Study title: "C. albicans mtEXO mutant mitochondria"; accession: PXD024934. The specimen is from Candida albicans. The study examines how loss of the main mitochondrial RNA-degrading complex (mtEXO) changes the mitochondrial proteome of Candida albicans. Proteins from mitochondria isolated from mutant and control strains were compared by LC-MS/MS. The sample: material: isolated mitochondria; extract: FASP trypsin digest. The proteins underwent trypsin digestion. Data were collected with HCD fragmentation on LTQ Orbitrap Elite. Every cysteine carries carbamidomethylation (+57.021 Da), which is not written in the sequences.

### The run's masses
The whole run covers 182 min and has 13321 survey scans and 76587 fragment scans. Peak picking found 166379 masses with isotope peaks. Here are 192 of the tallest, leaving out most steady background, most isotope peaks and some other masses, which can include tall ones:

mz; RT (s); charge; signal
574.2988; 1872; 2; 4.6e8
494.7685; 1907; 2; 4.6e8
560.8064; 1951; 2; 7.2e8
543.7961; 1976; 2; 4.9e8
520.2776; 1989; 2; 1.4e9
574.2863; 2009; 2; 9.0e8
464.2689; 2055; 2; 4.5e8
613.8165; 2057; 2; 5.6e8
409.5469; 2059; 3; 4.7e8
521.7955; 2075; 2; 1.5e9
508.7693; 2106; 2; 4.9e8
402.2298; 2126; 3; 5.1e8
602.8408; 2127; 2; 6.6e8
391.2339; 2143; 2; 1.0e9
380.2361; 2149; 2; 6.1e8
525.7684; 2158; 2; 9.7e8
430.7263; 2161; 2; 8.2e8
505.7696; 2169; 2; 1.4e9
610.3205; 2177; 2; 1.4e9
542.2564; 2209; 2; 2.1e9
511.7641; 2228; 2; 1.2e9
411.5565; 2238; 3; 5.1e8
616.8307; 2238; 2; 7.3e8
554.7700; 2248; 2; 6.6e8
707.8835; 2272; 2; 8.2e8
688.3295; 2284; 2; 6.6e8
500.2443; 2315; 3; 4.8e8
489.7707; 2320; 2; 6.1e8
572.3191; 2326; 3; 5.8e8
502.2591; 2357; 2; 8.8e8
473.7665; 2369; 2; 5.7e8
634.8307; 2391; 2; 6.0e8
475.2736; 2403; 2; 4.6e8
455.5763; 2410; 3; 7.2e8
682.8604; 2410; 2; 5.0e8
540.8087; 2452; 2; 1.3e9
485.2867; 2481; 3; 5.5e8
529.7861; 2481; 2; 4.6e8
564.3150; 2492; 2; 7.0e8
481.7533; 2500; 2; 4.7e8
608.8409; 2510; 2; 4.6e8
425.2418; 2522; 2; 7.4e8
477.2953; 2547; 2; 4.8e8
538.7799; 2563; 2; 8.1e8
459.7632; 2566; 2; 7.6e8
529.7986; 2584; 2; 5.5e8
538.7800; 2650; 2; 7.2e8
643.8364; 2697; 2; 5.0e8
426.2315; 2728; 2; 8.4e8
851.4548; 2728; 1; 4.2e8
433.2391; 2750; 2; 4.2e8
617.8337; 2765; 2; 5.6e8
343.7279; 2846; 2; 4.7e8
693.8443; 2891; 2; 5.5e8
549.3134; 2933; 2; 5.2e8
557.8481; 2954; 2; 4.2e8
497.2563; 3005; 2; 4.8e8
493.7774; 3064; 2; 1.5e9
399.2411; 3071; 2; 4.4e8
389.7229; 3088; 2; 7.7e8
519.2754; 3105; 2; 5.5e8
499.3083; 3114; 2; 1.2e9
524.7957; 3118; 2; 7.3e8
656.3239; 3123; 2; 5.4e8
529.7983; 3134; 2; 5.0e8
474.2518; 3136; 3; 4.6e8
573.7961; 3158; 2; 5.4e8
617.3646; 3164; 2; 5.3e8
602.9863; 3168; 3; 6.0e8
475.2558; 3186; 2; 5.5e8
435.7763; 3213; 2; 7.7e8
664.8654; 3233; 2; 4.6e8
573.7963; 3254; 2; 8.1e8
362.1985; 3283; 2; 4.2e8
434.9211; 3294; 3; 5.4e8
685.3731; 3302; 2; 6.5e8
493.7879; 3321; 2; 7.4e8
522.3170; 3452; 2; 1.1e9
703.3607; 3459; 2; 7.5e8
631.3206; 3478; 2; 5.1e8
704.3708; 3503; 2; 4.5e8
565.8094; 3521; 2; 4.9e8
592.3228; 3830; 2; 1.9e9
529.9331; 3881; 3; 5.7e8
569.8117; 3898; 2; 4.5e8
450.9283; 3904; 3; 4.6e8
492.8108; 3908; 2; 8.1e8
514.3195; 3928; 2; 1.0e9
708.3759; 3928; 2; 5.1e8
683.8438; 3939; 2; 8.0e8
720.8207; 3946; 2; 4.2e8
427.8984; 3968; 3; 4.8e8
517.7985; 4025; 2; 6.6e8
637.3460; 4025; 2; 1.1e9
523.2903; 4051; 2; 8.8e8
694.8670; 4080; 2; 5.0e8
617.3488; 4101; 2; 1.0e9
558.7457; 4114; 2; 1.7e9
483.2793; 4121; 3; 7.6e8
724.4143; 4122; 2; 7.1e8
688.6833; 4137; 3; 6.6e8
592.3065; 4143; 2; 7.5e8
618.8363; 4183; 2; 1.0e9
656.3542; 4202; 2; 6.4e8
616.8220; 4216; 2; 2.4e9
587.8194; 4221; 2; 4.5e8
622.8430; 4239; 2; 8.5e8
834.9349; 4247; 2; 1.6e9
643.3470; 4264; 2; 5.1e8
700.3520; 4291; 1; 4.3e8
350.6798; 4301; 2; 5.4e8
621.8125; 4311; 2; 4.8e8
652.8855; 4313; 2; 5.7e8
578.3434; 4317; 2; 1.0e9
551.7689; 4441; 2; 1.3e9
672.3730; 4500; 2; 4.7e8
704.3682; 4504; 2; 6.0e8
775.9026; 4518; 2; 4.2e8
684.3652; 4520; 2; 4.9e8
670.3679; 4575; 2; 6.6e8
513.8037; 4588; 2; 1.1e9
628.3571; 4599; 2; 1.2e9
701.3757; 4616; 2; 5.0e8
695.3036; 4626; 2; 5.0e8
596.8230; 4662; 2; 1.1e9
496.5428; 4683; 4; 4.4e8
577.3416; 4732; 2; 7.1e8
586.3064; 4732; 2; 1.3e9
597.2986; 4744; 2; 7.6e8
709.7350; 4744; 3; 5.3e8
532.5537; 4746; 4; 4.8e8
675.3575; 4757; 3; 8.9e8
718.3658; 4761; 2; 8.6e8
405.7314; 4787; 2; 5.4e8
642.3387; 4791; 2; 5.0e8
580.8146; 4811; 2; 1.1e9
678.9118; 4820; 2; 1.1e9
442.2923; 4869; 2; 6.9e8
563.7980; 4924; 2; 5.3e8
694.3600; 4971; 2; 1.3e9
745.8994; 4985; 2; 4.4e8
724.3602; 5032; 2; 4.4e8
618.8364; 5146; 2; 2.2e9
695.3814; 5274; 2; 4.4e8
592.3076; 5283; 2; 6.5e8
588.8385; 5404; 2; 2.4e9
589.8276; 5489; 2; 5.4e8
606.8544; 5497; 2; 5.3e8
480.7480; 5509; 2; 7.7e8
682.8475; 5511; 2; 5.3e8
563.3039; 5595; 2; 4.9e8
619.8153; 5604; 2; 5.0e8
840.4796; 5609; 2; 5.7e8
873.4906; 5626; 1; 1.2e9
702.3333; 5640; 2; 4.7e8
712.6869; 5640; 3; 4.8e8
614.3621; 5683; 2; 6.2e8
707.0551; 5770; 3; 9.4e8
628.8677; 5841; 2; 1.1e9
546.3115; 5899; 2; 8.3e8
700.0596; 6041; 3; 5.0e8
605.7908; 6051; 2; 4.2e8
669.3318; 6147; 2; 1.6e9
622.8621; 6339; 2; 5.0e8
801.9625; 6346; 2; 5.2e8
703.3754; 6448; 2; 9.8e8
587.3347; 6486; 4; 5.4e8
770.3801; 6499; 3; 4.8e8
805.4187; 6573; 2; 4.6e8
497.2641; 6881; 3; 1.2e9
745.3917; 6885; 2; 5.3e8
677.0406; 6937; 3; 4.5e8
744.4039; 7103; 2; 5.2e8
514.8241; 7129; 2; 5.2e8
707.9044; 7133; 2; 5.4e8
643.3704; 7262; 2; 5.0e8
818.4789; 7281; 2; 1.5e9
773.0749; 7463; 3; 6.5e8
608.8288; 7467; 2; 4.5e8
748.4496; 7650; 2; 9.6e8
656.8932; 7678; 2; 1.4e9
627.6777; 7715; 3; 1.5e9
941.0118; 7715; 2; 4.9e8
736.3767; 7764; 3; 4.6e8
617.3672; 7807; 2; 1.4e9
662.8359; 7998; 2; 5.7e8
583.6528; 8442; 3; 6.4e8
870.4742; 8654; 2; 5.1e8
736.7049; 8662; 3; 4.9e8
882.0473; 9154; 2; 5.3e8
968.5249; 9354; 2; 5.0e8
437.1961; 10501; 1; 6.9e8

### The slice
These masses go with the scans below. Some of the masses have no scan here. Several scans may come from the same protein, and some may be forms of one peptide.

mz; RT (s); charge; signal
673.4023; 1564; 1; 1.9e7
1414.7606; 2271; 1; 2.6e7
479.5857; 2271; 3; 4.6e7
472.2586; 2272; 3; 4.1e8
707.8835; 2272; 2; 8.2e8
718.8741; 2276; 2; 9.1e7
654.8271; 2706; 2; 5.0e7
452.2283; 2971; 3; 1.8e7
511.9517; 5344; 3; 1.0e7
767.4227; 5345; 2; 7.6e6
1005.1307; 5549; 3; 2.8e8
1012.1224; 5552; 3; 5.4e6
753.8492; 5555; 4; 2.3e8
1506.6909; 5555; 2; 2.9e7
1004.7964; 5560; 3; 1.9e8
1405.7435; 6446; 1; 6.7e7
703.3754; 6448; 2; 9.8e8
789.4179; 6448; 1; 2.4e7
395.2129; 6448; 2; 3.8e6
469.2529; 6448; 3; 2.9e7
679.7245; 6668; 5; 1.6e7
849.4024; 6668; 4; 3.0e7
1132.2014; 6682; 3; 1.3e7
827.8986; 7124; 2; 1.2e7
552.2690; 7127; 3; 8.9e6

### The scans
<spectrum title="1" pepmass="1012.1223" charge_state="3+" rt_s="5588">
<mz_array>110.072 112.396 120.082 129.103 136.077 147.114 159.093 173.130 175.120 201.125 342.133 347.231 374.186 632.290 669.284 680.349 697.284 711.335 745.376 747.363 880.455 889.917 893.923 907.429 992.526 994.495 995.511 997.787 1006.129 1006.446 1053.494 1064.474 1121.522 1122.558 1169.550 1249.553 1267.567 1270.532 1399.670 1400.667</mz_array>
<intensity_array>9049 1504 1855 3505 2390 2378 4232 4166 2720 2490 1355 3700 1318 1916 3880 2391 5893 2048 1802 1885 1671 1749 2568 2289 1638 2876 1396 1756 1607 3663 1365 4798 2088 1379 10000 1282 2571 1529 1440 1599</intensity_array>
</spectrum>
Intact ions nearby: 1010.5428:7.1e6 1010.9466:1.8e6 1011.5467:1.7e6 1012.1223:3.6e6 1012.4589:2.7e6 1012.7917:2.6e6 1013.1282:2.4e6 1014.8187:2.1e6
Ions assigned: 175.120 = y1+, 680.349 = y6+, 880.455 = y8+, 994.495 = y9+, 1122.558 = y10+, 1399.670 = y12+, 1064.474 = y18++, 1169.550 = y20++, 201.125 = b2+, 697.284 = b6+, 907.429 = b8+, 1270.532 = b11+, 173.130 = a2+, 669.284 = a6+, 1006.129 = precursor-H2O+++, 1006.446 = precursor-NH3+++, 110.072 = imm. H, 120.082 = imm. F, 136.077 = imm. Y, 1400.667 = y12+ iso1
Shortlist: {"TVEDDHPIPEDVHENYQNTVAEFASR, carrying a sodium ion in place of a proton (+21.982 Da) at an undetermined site": "low"}

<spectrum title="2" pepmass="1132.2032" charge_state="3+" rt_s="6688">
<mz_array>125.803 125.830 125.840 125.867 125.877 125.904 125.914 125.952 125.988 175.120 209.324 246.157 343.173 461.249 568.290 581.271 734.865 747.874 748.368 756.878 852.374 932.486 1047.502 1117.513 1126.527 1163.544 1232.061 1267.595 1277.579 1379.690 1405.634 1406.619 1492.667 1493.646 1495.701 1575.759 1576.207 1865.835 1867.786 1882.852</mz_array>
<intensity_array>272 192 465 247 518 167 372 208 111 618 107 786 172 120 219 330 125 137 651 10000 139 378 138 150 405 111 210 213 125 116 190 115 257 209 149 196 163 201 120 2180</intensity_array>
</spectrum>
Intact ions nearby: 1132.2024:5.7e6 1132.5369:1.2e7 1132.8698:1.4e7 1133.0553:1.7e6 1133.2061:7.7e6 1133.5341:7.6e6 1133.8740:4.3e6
Ions assigned: 175.120 = y1+, 246.157 = y2+, 932.486 = y9+, 1047.502 = y10+, 756.878 = y14++, 343.173 = b3+, 852.374 = b7+, 568.290 = b10++, 1379.690 = b12+, 1882.852 = b16+, 1232.061 = b21++, 747.874 = y14-H2O++, 748.368 = y14-NH3++, 1865.835 = b16-NH3+, 1126.527 = precursor-NH3+++, 581.271 = internal-PPRDD
Shortlist: {"RGEGHWEILGIMPCMDPPRDDTAATVNEAR": "fairly high"}

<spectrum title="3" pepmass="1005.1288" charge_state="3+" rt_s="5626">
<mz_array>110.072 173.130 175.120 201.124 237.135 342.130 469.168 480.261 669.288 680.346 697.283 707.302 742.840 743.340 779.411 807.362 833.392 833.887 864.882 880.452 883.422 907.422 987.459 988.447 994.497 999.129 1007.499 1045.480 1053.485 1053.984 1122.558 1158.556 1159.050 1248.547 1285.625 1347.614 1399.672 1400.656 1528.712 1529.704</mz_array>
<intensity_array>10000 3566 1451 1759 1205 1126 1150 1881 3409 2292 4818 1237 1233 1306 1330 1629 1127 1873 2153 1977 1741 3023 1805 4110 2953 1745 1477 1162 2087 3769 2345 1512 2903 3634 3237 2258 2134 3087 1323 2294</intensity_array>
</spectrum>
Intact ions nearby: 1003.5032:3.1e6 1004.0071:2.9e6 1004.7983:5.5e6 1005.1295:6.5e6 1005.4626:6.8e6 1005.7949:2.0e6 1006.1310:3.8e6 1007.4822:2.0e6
Ions assigned: 175.120 = y1+, 480.261 = y4+, 680.346 = y6+, 779.411 = y7+, 880.452 = y8+, 994.497 = y9+, 1122.558 = y10+, 1285.625 = y11+, 1400.656 = y12+, 1529.704 = y13+, 833.887 = y14++, 883.422 = y15++, 1053.984 = y18++, 1159.050 = y20++, 201.124 = b2+, 697.283 = b6+, 907.422 = b8+, 1248.547 = b11+, 1347.614 = b12+, 742.840 = b13++, 807.362 = b14++, 864.882 = b15++, 173.130 = a2+, 669.288 = a6+, 999.129 = precursor-H2O+++, 237.135 = internal-VH, 342.130 = internal-PED, 707.302 = internal-PEDVHE, 110.072 = imm. H, 743.340 = b13++ iso1
Shortlist: {"TVEDDHPIPEDVHEN[Deamidated]YQNTVAEFASR": "medium", "TVEDDHPIPEDVHENYQNTVAEFASR via the M+1 peak": "very low"}
Deamidation and a 13C precursor both add about 1 Da.

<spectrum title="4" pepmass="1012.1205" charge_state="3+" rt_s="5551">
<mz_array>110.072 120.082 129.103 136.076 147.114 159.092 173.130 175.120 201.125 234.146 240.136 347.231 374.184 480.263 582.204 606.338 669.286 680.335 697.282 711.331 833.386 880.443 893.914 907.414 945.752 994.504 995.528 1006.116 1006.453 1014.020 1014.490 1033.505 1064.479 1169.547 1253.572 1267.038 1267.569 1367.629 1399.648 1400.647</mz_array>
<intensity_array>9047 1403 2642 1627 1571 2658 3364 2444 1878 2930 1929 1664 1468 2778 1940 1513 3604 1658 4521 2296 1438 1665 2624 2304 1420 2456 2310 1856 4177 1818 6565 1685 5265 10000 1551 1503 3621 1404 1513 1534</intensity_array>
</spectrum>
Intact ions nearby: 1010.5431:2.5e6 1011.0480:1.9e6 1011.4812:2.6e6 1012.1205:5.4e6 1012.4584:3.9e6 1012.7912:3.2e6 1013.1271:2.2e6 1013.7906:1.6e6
Ions assigned: 175.120 = y1+, 480.263 = y4+, 680.335 = y6+, 880.443 = y8+, 994.504 = y9+, 1399.648 = y12+, 833.386 = y14++, 1064.479 = y18++, 1169.547 = y20++, 201.125 = b2+, 697.282 = b6+, 907.414 = b8+, 173.130 = a2+, 669.286 = a6+, 1006.116 = precursor-H2O+++, 1006.453 = precursor-NH3+++, 110.072 = imm. H, 120.082 = imm. F, 136.076 = imm. Y, 1400.647 = y12+ iso1
Shortlist: {"TVEDDHPIPEDVHENYQNTVAEFASR with a sodium ion in place of a proton (+21.982 Da); the site is not settled": "low"}

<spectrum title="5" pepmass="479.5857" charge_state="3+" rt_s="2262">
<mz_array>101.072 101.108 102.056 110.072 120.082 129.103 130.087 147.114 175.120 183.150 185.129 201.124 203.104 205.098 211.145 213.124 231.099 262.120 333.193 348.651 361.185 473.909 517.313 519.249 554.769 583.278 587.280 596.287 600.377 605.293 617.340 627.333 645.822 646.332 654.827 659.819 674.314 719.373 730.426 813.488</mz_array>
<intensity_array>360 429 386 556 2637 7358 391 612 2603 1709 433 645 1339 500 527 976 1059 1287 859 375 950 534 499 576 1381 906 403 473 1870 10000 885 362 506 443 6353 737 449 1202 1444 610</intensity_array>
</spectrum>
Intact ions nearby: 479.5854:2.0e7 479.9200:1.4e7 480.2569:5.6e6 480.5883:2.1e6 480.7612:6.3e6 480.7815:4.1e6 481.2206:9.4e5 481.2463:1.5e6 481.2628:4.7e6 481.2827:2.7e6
Ions assigned: 175.120 = y1+, 361.185 = y3+, 587.280 = y5+, 674.314 = y6+, 519.249 = y9++, 554.769 = y10++, 605.293 = y11++, 654.827 = y12++, 596.287 = y11-H2O++, 645.822 = y12-H2O++, 211.145 = b2-NH3+, 101.108 = a1+, 473.909 = precursor-NH3+++, 185.129 = internal-AI, 201.124 = internal-VT, 102.056 = imm. E
Shortlist: {"KVTAIVESPEGER with a sodium ion in place of a proton (+21.982 Da) (unlocalised)": "fairly high"}

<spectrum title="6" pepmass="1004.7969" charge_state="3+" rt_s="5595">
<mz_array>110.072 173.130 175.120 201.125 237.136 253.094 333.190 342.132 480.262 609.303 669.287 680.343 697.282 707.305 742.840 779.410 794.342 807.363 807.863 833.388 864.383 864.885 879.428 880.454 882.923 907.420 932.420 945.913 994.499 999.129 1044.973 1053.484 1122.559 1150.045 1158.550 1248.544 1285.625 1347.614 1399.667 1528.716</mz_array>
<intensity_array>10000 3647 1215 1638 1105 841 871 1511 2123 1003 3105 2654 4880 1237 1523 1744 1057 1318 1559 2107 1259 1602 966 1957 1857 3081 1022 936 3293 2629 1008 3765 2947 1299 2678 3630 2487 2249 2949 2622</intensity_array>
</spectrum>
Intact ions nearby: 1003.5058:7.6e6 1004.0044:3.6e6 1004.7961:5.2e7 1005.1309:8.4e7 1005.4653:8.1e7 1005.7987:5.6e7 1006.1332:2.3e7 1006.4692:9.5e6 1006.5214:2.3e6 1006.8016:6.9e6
Ions assigned: 175.120 = y1+, 333.190 = y3+, 480.262 = y4+, 609.303 = y5+, 680.343 = y6+, 779.410 = y7+, 880.454 = y8+, 994.499 = y9+, 1122.559 = y10+, 1285.625 = y11+, 1399.667 = y12+, 1528.716 = y13+, 833.388 = y14++, 882.923 = y15++, 1053.484 = y18++, 1158.550 = y20++, 201.125 = b2+, 697.282 = b6+, 794.342 = b7+, 907.420 = b8+, 1248.544 = b11+, 1347.614 = b12+, 742.840 = b13++, 807.363 = b14++, 864.383 = b15++, 945.913 = b16++, 1044.973 = y18-NH3++, 1150.045 = y20-NH3++, 173.130 = a2+, 669.287 = a6+, 879.428 = a8+, 999.129 = precursor-NH3+++, 237.136 = internal-VH, 253.094 = internal-DH, 342.132 = internal-PED, 707.305 = internal-PEDVHE, 110.072 = imm. H, 807.863 = b14++ iso1, 864.885 = b15++ iso1
Shortlist: {"TVEDDHPIPEDVHENYQNTVAEFASR": "high"}

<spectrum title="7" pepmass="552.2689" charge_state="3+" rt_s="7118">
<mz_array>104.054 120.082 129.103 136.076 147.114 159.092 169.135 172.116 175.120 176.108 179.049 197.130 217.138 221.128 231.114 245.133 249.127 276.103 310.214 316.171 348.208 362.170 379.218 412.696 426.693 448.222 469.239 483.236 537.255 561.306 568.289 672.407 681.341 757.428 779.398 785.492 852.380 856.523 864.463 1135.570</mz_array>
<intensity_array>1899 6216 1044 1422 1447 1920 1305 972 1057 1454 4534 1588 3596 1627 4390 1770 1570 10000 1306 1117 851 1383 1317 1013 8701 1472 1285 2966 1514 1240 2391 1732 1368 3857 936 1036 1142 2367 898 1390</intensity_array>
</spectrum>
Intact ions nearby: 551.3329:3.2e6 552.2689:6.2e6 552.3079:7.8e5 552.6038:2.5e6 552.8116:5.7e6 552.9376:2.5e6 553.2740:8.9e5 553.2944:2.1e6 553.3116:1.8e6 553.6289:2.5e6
Ions assigned: 179.049 = y1+, 276.103 = y2+, 537.255 = b5+, 362.170 = b6++, 852.380 = b7+, 426.693 = b7++, 483.236 = b8++, 1135.570 = b10+, 568.289 = b10++, 681.341 = b12-H2O++, 217.138 = internal-IM-CO, 245.133 = internal-IM, 104.054 = imm. M, 159.092 = imm. W
Shortlist: {"RGEGHWEILGIMPC": "high"}

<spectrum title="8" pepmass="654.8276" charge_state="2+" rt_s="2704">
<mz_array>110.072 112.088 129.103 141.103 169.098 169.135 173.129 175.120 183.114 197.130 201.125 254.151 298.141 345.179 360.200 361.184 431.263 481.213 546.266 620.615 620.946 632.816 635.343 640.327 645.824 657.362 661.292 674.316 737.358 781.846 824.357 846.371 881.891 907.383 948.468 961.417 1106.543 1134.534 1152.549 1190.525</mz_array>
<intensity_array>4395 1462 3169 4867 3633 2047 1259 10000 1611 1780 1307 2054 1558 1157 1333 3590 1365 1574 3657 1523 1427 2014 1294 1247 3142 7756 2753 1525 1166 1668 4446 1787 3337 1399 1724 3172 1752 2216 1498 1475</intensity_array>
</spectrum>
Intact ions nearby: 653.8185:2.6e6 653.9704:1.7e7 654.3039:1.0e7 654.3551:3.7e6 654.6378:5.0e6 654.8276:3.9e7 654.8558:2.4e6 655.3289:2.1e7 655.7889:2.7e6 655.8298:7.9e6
Ions assigned: -
Shortlist: unidentified

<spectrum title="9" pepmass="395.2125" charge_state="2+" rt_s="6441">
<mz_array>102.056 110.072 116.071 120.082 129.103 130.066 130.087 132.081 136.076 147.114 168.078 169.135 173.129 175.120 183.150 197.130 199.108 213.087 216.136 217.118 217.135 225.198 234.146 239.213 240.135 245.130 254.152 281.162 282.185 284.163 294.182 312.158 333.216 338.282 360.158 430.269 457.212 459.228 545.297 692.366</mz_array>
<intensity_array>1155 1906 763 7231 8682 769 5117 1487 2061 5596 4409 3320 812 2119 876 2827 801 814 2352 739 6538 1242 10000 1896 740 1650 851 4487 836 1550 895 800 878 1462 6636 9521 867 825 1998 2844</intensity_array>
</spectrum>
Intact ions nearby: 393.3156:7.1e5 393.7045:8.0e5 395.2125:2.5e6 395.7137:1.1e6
Ions assigned: 147.114 = y1+, 234.146 = y2+, 333.216 = y3+, 430.269 = y4+, 545.297 = y5+, 692.366 = y6+, 245.130 = b2+, 360.158 = b3+, 457.212 = b4+, 129.103 = y1-H2O+, 130.087 = y1-NH3+, 216.136 = y2-H2O+, 217.118 = y2-NH3+, 217.135 = a2+, 169.135 = internal-PV-CO, 197.130 = internal-PV, 213.087 = internal-DP, 284.163 = internal-PVS, 312.158 = internal-DPV, 459.228 = internal-FDPV, 120.082 = imm. F
Shortlist: {"PFDPVSK": "high"}

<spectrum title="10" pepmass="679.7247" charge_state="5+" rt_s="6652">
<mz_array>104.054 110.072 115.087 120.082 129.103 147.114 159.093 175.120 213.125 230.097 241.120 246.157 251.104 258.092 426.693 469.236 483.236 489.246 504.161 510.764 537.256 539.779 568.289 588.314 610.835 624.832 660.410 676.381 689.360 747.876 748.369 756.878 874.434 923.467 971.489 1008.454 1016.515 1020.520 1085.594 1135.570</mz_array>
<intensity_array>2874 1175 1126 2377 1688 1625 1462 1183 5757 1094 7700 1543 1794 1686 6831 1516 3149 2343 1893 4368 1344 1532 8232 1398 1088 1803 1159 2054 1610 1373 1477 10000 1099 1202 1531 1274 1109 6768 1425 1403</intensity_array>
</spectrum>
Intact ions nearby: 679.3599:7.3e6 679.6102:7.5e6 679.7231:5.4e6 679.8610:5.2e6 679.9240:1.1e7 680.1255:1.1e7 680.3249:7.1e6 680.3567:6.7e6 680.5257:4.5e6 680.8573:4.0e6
Same neutral mass as scan 2, in a different charge state. Shared peaks include scan 2's b10++, y1+, y2+ and y14++.
Ions assigned: 175.120 = y1+, 246.157 = y2+, 489.246 = y4+, 588.314 = y5+, 689.360 = y6+, 756.878 = y14++, 1008.454 = y18++, 537.256 = b5+, 426.693 = b7++, 483.236 = b8++, 539.779 = b9++, 1135.570 = b10+, 568.289 = b10++, 624.832 = b11++, 747.876 = y14-H2O++, 748.369 = y14-NH3++, 230.097 = internal-PC-CO, 258.092 = internal-PC, 504.161 = internal-PCMD, 104.054 = imm. M, 110.072 = imm. H, 159.093 = imm. W
Shortlist: {"RGEGHWEILGIMPCMDPPRDDTAATVNEAR": "fairly high"}

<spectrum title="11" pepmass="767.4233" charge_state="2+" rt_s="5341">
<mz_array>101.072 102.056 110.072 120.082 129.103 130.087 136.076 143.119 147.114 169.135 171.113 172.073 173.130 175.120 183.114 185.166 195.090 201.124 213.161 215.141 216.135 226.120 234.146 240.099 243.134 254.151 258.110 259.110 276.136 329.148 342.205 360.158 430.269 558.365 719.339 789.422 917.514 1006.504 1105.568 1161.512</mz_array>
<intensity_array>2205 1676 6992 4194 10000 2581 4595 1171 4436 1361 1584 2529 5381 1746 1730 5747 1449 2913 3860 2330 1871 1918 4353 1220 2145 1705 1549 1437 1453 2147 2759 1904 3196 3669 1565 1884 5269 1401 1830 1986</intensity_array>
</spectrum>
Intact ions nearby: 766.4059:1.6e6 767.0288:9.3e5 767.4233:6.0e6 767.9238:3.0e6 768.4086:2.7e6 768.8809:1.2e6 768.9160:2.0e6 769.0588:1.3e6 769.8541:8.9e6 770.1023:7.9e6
Ions assigned: 147.114 = y1+, 558.365 = y5+, 917.514 = y8+, 213.161 = b2+, 342.205 = b3+, 129.103 = y1-H2O+, 130.087 = y1-NH3+, 185.166 = a2+, 360.158 = internal-PFD, 101.072 = imm. Q, 102.056 = imm. E, 120.082 = imm. F
Shortlist: {"VIEFQPFDPVSKK": "fairly high"}

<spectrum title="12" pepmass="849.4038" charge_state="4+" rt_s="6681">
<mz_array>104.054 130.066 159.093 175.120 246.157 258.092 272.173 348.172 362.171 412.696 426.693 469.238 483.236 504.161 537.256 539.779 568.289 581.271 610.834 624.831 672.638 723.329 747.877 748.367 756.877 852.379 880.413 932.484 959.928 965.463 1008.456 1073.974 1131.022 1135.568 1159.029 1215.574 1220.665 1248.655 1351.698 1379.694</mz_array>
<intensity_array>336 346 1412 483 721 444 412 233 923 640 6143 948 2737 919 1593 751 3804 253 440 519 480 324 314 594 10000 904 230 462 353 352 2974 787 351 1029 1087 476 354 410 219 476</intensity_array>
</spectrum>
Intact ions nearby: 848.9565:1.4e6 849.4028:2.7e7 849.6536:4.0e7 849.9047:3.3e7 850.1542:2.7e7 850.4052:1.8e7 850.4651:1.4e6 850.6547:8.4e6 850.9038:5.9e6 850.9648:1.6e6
The same neutral mass as scan 10, at another charge and at about the same time. Recurring here: that scan's b9++, b10+, b10++, b11++, y1+, y2+, y14++ and y18++.
Ions assigned: 175.120 = y1+, 246.157 = y2+, 932.484 = y9+, 756.877 = y14++, 959.928 = y17++, 1008.456 = y18++, 672.638 = y18+++, 1073.974 = y19++, 1159.029 = y21++, 1215.574 = y22++, 537.256 = b5+, 723.329 = b6+, 362.171 = b6++, 852.379 = b7+, 426.693 = b7++, 965.463 = b8+, 483.236 = b8++, 539.779 = b9++, 1135.568 = b10+, 568.289 = b10++, 1248.655 = b11+, 624.831 = b11++, 1379.694 = b12+, 747.877 = y14-H2O++, 748.367 = y14-NH3++, 1220.665 = a11+, 1351.698 = a12+, 258.092 = internal-PC, 504.161 = internal-PCMD, 581.271 = internal-PPRDD, 104.054 = imm. M, 159.093 = imm. W
Shortlist: {"RGEGHWEILGIMPCMDPPRDDTAATVNEAR": "fairly high"}

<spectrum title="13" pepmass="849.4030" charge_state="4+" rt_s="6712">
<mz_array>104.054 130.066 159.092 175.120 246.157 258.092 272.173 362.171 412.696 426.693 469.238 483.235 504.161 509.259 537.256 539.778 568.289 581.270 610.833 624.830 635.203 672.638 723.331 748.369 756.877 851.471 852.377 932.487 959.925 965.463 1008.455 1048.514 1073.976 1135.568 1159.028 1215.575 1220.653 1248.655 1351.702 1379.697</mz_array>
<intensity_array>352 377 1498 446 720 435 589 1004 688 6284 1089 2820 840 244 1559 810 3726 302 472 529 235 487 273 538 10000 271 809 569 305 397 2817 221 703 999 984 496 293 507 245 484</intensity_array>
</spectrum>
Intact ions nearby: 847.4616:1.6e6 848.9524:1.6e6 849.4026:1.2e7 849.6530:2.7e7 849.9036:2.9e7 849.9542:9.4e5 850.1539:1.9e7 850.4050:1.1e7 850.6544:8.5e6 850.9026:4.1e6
The same precursor as scan 12. Shared peaks include that scan's y9+, y14++, y17++, y18++, y18+++, y19++, y21++ and y22++.
Ions assigned: 175.120 = y1+, 246.157 = y2+, 932.487 = y9+, 756.877 = y14++, 959.925 = y17++, 1008.455 = y18++, 672.638 = y18+++, 1073.976 = y19++, 1159.028 = y21++, 1215.575 = y22++, 537.256 = b5+, 723.331 = b6+, 362.171 = b6++, 852.377 = b7+, 426.693 = b7++, 965.463 = b8+, 483.235 = b8++, 539.778 = b9++, 1135.568 = b10+, 568.289 = b10++, 1248.655 = b11+, 624.830 = b11++, 1379.697 = b12+, 748.369 = y14-NH3++, 509.259 = a5+, 1220.653 = a11+, 1351.702 = a12+, 258.092 = internal-PC, 504.161 = internal-PCMD, 581.270 = internal-PPRDD, 104.054 = imm. M, 159.092 = imm. W
Shortlist: {"RGEGHWEILGIMPCMDPPRDDTAATVNEAR": "fairly high"}

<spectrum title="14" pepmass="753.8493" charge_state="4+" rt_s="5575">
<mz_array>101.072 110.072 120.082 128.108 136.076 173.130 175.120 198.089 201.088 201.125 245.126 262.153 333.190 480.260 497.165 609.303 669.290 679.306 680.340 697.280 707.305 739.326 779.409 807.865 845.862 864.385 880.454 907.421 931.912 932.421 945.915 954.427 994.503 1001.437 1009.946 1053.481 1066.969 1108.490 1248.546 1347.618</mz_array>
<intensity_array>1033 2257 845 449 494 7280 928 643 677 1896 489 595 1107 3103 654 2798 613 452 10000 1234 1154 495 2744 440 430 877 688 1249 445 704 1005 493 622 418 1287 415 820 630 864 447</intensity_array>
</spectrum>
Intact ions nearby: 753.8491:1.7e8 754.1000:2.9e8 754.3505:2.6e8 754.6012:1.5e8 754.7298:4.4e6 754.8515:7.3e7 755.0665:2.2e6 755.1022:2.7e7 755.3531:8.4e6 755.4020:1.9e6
The same neutral mass as scan 6, in a different charge state and at about the same time. Recurring here: scan 6's y3+, y4+, y5+, y6+, y7+, y8+, y9+ and y18++.
Ions assigned: 175.120 = y1+, 262.153 = y2+, 333.190 = y3+, 480.260 = y4+, 609.303 = y5+, 680.340 = y6+, 779.409 = y7+, 880.454 = y8+, 994.503 = y9+, 1053.481 = y18++, 201.125 = b2+, 697.280 = b6+, 907.421 = b8+, 1248.546 = b11+, 1347.618 = b12+, 864.385 = b15++, 945.915 = b16++, 1009.946 = b17++, 1066.969 = b18++, 245.126 = y2-NH3+, 1001.437 = b17-NH3++, 1108.490 = b19-H2O++, 173.130 = a2+, 669.290 = a6+, 201.088 = internal-AE, 497.165 = internal-EDDH, 707.305 = internal-PEDVHE, 101.072 = imm. Q, 110.072 = imm. H, 120.082 = imm. F, 136.076 = imm. Y
Shortlist: {"TVEDDHPIPEDVHENYQNTVAEFASR": "high"}

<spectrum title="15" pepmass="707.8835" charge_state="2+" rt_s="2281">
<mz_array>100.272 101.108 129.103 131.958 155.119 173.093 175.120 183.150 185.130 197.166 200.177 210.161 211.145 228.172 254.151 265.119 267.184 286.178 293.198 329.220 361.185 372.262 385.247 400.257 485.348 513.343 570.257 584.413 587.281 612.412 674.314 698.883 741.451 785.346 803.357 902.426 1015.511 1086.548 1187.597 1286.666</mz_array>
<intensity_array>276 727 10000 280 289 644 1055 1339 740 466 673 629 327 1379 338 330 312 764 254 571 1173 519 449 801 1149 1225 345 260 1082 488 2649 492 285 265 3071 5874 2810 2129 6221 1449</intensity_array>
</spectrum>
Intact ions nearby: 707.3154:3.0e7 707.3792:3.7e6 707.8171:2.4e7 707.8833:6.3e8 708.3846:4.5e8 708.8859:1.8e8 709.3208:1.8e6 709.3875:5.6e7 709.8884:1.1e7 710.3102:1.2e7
Relative to scan 5, this peptide measures about 21.98 Da lighter. The peaks in common include that scan's y1+, y3+, y5+ and y6+.
Ions assigned: 175.120 = y1+, 361.185 = y3+, 587.281 = y5+, 674.314 = y6+, 803.357 = y7+, 902.426 = y8+, 1015.511 = y9+, 1086.548 = y10+, 1187.597 = y11+, 1286.666 = y12+, 228.172 = b2+, 329.220 = b3+, 400.257 = b4+, 513.343 = b5+, 612.412 = b6+, 741.451 = b7+, 570.257 = y5-NH3+, 785.346 = y7-H2O+, 210.161 = b2-H2O+, 211.145 = b2-NH3+, 101.108 = a1+, 200.177 = a2+, 372.262 = a4+, 485.348 = a5+, 584.413 = a6+, 698.883 = precursor-H2O++, 173.093 = internal-TA, 185.130 = internal-AI, 286.178 = internal-TAI, 385.247 = internal-VTAI
Shortlist: {"KVTAIVESPEGER": "high"}

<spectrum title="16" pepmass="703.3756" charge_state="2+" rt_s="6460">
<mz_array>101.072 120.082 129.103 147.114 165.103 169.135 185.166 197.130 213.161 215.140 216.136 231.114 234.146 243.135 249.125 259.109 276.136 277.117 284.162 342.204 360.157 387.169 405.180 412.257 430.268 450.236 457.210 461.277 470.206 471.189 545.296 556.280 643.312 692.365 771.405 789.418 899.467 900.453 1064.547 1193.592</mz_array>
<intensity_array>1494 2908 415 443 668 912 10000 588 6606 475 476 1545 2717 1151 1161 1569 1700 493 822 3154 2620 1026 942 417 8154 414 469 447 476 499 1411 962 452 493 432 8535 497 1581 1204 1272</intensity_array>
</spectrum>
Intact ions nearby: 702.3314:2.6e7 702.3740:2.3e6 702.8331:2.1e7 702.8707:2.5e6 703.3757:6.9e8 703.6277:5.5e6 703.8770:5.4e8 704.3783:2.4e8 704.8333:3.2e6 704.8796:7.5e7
Relative to scan 11, the neutral mass is about 128.10 Da lighter. Recurring here: that scan's b2+, b3+ and y1+. Shifted by that mass: scan 11's y5+ to 430.268 (y4+ here), y8+ to 789.418 (y7+ here).
Ions assigned: 147.114 = y1+, 234.146 = y2+, 430.268 = y4+, 545.296 = y5+, 692.365 = y6+, 789.418 = y7+, 1064.547 = y9+, 1193.592 = y10+, 213.161 = b2+, 342.204 = b3+, 129.103 = y1-H2O+, 216.136 = y2-H2O+, 412.257 = y4-H2O+, 771.405 = y7-H2O+, 899.467 = y8-H2O+, 900.453 = y8-NH3+, 450.236 = y8-H2O++, 185.166 = a2+, 169.135 = internal-PV-CO, 197.130 = internal-PV, 215.140 = internal-IE-CO, 243.135 = internal-IE, 276.136 = internal-FQ, 284.162 = internal-PVS, 360.157 = internal-PFD, 387.169 = internal-EFQ-H2O, 405.180 = internal-EFQ, 457.210 = internal-PFDP, 556.280 = internal-PFDPV, 643.312 = internal-PFDPVS, 101.072 = imm. Q, 120.082 = imm. F
Shortlist: {"VIEFQPFDPVSK": "high"}

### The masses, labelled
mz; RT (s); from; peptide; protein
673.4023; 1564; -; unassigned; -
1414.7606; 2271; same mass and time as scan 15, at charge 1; KVTAIVESPEGER; PMA1
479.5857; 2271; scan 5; KVTAIVESPEGER plus a sodium ion in place of a proton (+21.982 Da), site not determined; PMA1
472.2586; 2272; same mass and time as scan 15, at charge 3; KVTAIVESPEGER; PMA1
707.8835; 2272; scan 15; KVTAIVESPEGER; PMA1
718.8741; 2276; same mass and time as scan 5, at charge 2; KVTAIVESPEGER with a sodium ion in place of a proton (+21.982 Da) (unlocalised); PMA1
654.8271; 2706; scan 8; unassigned; -
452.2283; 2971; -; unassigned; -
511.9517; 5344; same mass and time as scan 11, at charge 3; VIEFQPFDPVSKK; PMA1
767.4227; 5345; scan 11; VIEFQPFDPVSKK; PMA1
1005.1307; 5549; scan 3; TVEDDHPIPEDVHEN[Deamidated]YQNTVAEFASR (uncertain); PMA1
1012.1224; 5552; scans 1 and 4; TVEDDHPIPEDVHENYQNTVAEFASR plus a sodium ion in place of a proton (+21.982 Da), site not determined (only a guess); PMA1, if the peptide is right
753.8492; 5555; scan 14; TVEDDHPIPEDVHENYQNTVAEFASR; PMA1
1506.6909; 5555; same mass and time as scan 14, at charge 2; TVEDDHPIPEDVHENYQNTVAEFASR; PMA1
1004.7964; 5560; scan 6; TVEDDHPIPEDVHENYQNTVAEFASR; PMA1
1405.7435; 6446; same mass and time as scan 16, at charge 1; VIEFQPFDPVSK; PMA1
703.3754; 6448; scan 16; VIEFQPFDPVSK; PMA1
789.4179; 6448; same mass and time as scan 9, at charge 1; PFDPVSK; PMA1
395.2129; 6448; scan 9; PFDPVSK; PMA1
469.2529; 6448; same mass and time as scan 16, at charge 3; VIEFQPFDPVSK; PMA1
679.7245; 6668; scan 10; RGEGHWEILGIMPCMDPPRDDTAATVNEAR; PMA1
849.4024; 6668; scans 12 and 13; RGEGHWEILGIMPCMDPPRDDTAATVNEAR; PMA1
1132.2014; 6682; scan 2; RGEGHWEILGIMPCMDPPRDDTAATVNEAR; PMA1
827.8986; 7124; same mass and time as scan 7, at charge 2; RGEGHWEILGIMPC; PMA1
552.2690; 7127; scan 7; RGEGHWEILGIMPC; PMA1

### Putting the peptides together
- Scans 2, 3, 5, 6, 7, 9, 10, 11, 12, 13, 14, 15 and 16: 7 peptides of Plasma membrane ATPase 1 (PMA1, P28877). These scans cover residues 422-446, 460-485 and 496-525 of its 895 residues. Scans 1 and 4 may belong here too.